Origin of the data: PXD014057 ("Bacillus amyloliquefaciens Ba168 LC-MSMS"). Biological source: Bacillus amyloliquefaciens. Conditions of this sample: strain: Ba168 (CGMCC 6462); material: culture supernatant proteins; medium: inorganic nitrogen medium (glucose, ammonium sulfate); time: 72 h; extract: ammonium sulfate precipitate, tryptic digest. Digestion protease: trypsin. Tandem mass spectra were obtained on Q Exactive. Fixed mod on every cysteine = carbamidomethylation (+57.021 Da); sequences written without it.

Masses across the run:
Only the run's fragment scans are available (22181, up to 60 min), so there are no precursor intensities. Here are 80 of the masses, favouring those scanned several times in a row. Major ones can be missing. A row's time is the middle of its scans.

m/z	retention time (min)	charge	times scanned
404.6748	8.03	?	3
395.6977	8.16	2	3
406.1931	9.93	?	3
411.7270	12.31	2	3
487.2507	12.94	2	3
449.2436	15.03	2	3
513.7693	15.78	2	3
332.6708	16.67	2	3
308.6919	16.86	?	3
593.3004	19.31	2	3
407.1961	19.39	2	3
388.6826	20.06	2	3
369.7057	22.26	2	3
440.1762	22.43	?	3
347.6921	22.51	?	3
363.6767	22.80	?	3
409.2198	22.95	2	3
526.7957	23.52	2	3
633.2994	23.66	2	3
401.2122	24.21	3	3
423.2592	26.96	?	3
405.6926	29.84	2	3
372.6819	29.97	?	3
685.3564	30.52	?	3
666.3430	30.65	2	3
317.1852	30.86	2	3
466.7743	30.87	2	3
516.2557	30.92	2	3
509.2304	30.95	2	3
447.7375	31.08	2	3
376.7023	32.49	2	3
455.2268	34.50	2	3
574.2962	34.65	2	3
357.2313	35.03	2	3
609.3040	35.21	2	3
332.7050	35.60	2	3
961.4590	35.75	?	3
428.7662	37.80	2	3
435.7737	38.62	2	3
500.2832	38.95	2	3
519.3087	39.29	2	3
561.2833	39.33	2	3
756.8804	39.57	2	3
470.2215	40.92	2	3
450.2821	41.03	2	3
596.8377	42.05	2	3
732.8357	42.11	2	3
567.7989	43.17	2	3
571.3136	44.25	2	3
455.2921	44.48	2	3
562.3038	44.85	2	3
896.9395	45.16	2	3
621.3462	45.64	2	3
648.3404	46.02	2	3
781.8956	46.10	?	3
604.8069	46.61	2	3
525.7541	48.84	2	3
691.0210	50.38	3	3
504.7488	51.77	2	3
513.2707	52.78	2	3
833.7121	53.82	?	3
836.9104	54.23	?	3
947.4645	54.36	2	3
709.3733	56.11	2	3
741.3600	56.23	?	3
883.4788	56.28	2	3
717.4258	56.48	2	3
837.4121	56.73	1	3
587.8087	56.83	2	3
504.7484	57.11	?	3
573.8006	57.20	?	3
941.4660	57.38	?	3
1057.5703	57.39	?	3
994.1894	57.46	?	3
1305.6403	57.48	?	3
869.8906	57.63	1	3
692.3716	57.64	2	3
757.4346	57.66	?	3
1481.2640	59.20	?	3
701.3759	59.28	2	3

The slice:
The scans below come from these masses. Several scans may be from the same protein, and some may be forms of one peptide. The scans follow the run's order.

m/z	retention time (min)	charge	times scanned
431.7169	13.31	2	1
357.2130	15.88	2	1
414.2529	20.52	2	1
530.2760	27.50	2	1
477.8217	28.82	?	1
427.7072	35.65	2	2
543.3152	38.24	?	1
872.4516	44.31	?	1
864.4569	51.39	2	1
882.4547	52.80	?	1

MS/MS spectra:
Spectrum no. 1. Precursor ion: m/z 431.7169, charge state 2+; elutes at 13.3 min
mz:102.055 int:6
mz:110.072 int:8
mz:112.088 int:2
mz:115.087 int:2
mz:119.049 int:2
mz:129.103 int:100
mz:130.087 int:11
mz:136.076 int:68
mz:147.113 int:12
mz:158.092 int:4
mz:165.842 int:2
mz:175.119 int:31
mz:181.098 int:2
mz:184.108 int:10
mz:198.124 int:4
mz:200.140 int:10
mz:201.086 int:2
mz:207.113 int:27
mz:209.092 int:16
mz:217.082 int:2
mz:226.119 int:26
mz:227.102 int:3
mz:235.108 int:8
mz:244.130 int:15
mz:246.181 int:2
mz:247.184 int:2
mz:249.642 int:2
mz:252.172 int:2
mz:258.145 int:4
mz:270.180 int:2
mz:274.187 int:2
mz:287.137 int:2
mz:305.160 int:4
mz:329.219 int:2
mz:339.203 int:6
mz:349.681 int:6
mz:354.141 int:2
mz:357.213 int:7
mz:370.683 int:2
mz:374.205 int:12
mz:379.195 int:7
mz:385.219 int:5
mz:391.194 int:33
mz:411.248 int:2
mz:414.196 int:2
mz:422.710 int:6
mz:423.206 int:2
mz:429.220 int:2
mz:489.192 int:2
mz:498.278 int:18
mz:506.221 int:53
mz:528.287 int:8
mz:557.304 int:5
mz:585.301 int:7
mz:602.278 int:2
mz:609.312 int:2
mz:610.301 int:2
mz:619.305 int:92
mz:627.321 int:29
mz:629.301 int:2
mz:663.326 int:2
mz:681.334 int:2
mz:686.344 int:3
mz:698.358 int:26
Sequence: DKLDSER
Conf.: secure
Source protein: Cytidylate kinase (cmk, A0AAP3YBX7)
Identified fragments: E immonium = 102.06; R-NH3 immonium = 112.09; y1-NH3 = 158.09; y1 = 175.12; int. SE = 217.08; b2-H2O = 226.12; b2-NH3 = 227.10; b2 = 244.13; y2-NH3 = 287.14; a3 = 329.22; b3-H2O = 339.20; b3 = 357.21; y6 2+ = 374.21; y3 = 391.19; prec-H2O 2+ = 422.71; prec-NH3 2+ = 423.21; y4-NH3 = 489.19; y4 = 506.22; y5-NH3 = 602.28; y5 = 619.31

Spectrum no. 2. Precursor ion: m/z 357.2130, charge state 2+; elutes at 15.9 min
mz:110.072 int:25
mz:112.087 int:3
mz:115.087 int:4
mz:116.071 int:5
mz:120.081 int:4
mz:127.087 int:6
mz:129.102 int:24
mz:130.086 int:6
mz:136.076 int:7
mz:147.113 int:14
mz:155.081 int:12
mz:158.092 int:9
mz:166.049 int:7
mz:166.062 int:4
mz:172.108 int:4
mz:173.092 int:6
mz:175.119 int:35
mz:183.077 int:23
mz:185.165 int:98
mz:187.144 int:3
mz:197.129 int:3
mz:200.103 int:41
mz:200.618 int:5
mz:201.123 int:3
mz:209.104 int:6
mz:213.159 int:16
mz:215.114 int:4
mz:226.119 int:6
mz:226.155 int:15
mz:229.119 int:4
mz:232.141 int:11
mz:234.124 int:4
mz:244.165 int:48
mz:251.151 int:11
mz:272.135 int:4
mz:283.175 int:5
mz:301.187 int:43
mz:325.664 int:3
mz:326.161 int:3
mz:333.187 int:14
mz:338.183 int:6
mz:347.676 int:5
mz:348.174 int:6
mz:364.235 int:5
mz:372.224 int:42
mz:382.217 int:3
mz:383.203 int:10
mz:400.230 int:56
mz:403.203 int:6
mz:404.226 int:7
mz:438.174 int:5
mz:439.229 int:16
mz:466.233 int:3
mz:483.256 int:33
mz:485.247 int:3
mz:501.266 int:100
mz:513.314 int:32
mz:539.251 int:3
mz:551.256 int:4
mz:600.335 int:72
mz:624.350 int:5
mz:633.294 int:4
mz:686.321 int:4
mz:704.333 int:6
Sequence: LVEAGPK
Conf.: secure
Source protein: Pyridine nucleotide-disulfide oxidoreductase (BKP66_03250, A0AAP7N9B8)
Identified fragments: int. GP-CO = 127.09; y1-H2O = 129.10; y1-NH3 = 130.09; y1 = 147.11; int. GP = 155.08; a2 = 185.17; int. VE-CO = 201.12; b2 = 213.16; int. AGP = 226.12; y2-H2O = 226.16; int. VE = 229.12; y2 = 244.17; y3-H2O = 283.18; y3 = 301.19; y4 = 372.22; y5-H2O = 483.26; y5 = 501.27; y6 = 600.34

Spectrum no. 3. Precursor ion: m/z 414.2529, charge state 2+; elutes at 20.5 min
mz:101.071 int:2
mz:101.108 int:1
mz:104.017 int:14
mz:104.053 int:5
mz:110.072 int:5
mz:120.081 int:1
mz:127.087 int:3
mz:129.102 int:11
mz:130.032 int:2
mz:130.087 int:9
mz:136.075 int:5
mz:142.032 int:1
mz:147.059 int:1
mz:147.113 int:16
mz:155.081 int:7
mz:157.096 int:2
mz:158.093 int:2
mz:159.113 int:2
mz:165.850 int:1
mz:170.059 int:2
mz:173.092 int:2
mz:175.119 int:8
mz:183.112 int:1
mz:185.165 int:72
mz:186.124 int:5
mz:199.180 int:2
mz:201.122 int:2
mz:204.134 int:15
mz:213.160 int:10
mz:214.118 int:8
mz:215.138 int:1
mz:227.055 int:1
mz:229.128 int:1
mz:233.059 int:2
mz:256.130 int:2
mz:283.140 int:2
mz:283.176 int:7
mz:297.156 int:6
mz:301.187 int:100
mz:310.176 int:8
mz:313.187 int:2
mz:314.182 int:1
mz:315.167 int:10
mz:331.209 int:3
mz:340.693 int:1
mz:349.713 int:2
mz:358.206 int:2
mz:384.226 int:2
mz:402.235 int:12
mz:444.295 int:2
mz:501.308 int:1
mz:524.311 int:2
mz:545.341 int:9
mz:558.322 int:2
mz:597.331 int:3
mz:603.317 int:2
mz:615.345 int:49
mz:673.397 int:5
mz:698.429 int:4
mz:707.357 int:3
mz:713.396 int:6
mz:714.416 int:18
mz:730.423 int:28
Sequence: IVGGVTPGK
Conf.: secure
Source protein: Succinate--CoA ligase [ADP-forming] subunit alpha (sucD, A0AAP3YG82)
Identified fragments: K immonium = 101.11; int. PG-CO = 127.09; y1-H2O = 129.10; y1-NH3 = 130.09; y1 = 147.11; int. PG = 155.08; int. VG = 157.10; int. VT-H2O = 183.11; a2 = 185.17; y2-H2O = 186.12; int. VT = 201.12; y2 = 204.13; b2 = 213.16; int. VGG = 214.12; int. TPG = 256.13; y3-H2O = 283.18; y3 = 301.19; int. VGGV = 313.19; int. GGVT = 315.17; y4-H2O = 384.23; y4 = 402.24; y5 = 501.31; y6 = 558.32; y7-H2O = 597.33; y7 = 615.35; y8 = 714.42

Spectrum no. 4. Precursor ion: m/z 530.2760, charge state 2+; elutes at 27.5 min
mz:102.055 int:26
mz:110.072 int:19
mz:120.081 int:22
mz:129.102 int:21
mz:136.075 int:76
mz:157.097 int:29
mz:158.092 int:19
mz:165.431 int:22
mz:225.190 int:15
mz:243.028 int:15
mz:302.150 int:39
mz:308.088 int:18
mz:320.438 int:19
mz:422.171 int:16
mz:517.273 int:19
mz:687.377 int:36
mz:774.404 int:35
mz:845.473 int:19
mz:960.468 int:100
Sequence: VGESGLEVNR
Conf.: secure
Source protein: Pyridine nucleotide-disulfide oxidoreductase (BKP66_03250, A0AAP7N9B8)
Identified fragments: E immonium = 102.06; a2 = 129.10; b2 = 157.10; y1-NH3 = 158.09; y4 = 517.27; y6 = 687.38; y7 = 774.40; y9 = 960.47

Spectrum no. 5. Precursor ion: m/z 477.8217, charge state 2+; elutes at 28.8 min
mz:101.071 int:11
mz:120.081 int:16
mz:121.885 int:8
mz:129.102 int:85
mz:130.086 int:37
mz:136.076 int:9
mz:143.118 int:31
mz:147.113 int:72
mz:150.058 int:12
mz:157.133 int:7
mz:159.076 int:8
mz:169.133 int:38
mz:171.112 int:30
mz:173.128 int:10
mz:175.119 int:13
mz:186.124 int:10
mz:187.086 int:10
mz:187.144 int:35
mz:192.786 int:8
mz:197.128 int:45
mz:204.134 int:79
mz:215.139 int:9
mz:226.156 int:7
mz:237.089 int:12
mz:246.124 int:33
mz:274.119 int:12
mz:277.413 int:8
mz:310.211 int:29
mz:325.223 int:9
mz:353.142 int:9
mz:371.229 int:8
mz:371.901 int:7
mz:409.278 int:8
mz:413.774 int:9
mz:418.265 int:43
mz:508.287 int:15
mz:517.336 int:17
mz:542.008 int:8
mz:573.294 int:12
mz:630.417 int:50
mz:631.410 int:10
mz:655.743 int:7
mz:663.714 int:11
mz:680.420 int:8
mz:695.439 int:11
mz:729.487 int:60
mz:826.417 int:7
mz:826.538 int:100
Sequence: KPVIVTGIK
Conf.: secure
Source protein: Iron-containing alcohol dehydrogenase family protein (PV946_16805, A0AAP4DJL0)
Identified fragments: y1-H2O = 129.10; y1-NH3 = 130.09; y1 = 147.11; b2 = 226.16; int. PVI = 310.21; b3 = 325.22; int. IVTG = 371.23; int. PVIV = 409.28; y8 2+ = 413.77; y4 = 418.27; y5 = 517.34; y6 = 630.42; b7 = 695.44; y7 = 729.49; y8 = 826.54

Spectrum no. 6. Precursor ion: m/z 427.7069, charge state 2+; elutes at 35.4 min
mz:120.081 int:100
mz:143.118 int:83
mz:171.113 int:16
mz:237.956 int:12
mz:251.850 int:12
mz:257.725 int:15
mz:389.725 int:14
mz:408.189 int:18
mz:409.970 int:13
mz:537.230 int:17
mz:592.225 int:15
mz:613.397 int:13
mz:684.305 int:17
Sequence: GLFETCK
Conf.: secure
Source protein: Succinate--CoA ligase [ADP-forming] subunit alpha (sucD, A0AAP3YG82)
Identified fragments: F immonium = 120.08; a2 = 143.12; b2 = 171.11; y3 = 408.19; y4 = 537.23; y5 = 684.31

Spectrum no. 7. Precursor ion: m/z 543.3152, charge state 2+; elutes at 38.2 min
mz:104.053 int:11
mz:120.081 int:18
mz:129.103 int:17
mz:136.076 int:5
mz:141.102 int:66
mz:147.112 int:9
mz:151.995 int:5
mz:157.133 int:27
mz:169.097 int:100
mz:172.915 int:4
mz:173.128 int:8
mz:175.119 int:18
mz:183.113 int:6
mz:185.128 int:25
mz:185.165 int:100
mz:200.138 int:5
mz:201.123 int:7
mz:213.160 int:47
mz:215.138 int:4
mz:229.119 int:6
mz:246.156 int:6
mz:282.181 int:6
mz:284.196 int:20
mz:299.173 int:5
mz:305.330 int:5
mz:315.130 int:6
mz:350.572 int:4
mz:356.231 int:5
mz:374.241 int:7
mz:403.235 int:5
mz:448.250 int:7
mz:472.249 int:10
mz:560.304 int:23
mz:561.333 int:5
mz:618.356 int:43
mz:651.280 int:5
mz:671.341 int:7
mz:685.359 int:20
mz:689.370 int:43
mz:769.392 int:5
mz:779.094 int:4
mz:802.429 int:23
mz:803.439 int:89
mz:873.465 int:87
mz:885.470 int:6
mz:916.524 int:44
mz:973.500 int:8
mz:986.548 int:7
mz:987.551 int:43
Sequence: VIAIEGEQVK
Conf.: probable
Source protein: Translational regulator CsrA (csrA, A0A0D7XUB3)
Identified fragments: y1-H2O = 129.10; y1 = 147.11; a2 = 185.17; b2 = 213.16; b3 = 284.20; int. GEQ = 315.13; y3-H2O = 356.23; y3 = 374.24; y5 = 560.30; y7 = 802.43; y8 = 873.47; y9 = 986.55

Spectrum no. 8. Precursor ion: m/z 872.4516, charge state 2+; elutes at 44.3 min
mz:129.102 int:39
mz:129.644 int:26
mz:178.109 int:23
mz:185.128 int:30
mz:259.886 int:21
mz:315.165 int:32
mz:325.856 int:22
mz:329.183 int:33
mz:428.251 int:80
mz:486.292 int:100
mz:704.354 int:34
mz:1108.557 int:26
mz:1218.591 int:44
Sequence: LAAGNVSEQAVAM(ox)PLEK
Conf.: probable
Source protein: Pyridine nucleotide-disulfide oxidoreductase (BKP66_03250, A0AAP7N9B8)
Identified fragments: y1-H2O = 129.10; b2 = 185.13; y4 = 486.29; y6 = 704.35; y11 = 1218.59

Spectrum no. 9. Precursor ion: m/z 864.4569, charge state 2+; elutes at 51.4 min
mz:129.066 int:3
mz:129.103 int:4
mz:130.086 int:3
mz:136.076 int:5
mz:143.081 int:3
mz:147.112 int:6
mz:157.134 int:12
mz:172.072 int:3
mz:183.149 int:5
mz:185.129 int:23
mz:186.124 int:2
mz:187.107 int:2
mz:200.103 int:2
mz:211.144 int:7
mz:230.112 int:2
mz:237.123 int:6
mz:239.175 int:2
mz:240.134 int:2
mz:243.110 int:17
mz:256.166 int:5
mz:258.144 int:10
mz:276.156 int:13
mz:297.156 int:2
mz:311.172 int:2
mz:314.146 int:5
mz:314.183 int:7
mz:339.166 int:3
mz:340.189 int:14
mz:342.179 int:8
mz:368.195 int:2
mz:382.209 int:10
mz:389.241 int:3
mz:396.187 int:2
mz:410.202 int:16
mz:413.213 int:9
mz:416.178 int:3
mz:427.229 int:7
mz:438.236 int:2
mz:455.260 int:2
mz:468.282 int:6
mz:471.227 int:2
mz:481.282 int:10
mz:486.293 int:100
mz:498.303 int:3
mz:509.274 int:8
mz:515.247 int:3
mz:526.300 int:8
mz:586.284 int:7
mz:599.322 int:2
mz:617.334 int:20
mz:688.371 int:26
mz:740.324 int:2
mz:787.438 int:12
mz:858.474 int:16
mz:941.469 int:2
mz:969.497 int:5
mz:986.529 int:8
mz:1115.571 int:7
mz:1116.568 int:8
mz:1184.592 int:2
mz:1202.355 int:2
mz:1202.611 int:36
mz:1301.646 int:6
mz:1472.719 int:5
Against scan 8, this peptide measures about 15.99 Da lighter. Recurring here: scan 8's b2 and y4. Moved by the same mass: scan 8's y6 to 688.37, y11 to 1202.61.
Sequence: LAAGNVSEQAVAMPLEK
Conf.: secure
Source protein: Pyridine nucleotide-disulfide oxidoreductase (BKP66_03250, A0AAP7N9B8)
Identified fragments: int. AG = 129.07; y1-H2O = 129.10; y1-NH3 = 130.09; int. AA = 143.08; y1 = 147.11; a2 = 157.13; int. GN = 172.07; int. PL-CO = 183.15; b2 = 185.13; int. VS = 187.11; int. QA = 200.10; int. PL = 211.14; int. AGN = 243.11; b3 = 256.17; y2-H2O = 258.14; y2 = 276.16; int. AAGN = 314.15; int. PLE = 340.19; int. AGNV = 342.18; y3 = 389.24; b5-NH3 = 410.20; int. SEQA = 416.18; b5 = 427.23; y4-H2O = 468.28; int. MPLE = 471.23; y4 = 486.29; a6 = 498.30; b6-NH3 = 509.27; b6 = 526.30; y5-H2O = 599.32; y5 = 617.33; y6 = 688.37; y7 = 787.44; y8 = 858.47; b10 = 941.47; y9-NH3 = 969.50; y9 = 986.53; y10 = 1115.57; y10 M+1 = 1116.57; y11-H2O = 1184.59; y11 = 1202.61

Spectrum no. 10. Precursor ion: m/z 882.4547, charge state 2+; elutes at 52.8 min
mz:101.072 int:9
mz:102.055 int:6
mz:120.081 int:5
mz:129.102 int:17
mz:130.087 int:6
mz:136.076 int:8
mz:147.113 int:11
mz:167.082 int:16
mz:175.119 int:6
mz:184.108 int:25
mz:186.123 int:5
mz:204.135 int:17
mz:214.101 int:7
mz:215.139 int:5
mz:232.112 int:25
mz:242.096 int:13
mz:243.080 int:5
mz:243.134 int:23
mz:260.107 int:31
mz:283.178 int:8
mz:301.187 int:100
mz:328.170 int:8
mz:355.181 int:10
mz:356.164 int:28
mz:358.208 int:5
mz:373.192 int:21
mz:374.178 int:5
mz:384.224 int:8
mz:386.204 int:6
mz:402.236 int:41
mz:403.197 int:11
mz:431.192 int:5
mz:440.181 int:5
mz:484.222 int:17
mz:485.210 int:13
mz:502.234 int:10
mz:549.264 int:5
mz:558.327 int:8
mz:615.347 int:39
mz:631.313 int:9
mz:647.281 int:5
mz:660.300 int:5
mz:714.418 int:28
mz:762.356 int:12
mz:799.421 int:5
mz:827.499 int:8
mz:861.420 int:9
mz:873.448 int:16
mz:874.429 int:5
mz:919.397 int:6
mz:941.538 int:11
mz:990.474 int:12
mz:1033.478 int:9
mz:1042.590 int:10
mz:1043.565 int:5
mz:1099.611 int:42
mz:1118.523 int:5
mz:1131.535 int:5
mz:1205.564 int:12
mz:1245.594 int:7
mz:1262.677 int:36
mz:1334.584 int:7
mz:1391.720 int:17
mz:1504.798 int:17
Against scan 3, this peptide measures about 936.40 Da heavier. Shared peaks include that scan's y1, y2, y3, y4, y6, y7 and y8.
Sequence: QMLEYGTNIVGGVTPGK
Conf.: secure
Source protein: Succinate--CoA ligase [ADP-forming] subunit alpha (sucD, A0AAP3YG82)
Identified fragments: a1 = 101.07; E immonium = 102.06; y1-H2O = 129.10; y1-NH3 = 130.09; Y immonium = 136.08; y1 = 147.11; y2-H2O = 186.12; y2 = 204.14; int. LE-CO = 215.14; a2 = 232.11; b2-H2O = 242.10; b2-NH3 = 243.08; int. LE = 243.13; b2 = 260.11; y3-H2O = 283.18; y3 = 301.19; b3-H2O = 355.18; b3-NH3 = 356.16; b3 = 373.19; y4-H2O = 384.22; int. GTNI = 386.20; y4 = 402.24; b4-H2O = 484.22; b4-NH3 = 485.21; b4 = 502.23; y6 = 558.33; y7 = 615.35; b5-H2O = 647.28; y8 = 714.42; y9 = 827.50; prec-H2O 2+ = 873.45; b8-H2O = 919.40; y10 = 941.54; y11 = 1042.59; y12 = 1099.61; b12-H2O = 1245.59; y13 = 1262.68; y14 = 1391.72; y15 = 1504.80

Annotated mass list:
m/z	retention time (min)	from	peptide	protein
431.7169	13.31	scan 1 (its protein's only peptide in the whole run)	DKLDSER	cmk (rests on one peptide)
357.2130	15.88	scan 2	LVEAGPK	Pyridine nucleotide-disulfide oxidoreductase (A0AAP7N9B8)
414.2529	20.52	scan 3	IVGGVTPGK	sucD
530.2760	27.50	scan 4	VGESGLEVNR	Pyridine nucleotide-disulfide oxidoreductase (A0AAP7N9B8)
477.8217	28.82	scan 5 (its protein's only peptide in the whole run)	KPVIVTGIK	Iron-containing alcohol dehydrogenase family protein (A0AAP4DJL0) (rests on one peptide)
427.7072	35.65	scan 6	GLFETCK	sucD
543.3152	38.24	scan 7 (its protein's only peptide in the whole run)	VIAIEGEQVK	csrA (rests on one peptide)
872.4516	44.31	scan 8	LAAGNVSEQAVAM(ox)PLEK	Pyridine nucleotide-disulfide oxidoreductase (A0AAP7N9B8)
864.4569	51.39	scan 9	LAAGNVSEQAVAMPLEK	Pyridine nucleotide-disulfide oxidoreductase (A0AAP7N9B8)
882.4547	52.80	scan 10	QMLEYGTNIVGGVTPGK	sucD

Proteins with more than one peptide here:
- Scans 2, 4, 8 and 9: 3 peptides of Pyridine nucleotide-disulfide oxidoreductase (BKP66_03250, A0AAP7N9B8). These scans cover residues 50-66, 195-201 and 264-273 of its 392 residues.
- Scans 3, 6 and 10: 3 peptides of Succinate--CoA ligase [ADP-forming] subunit alpha (sucD, A0AAP3YG82). These scans cover residues 27-43 and 292-298 of its 300 residues.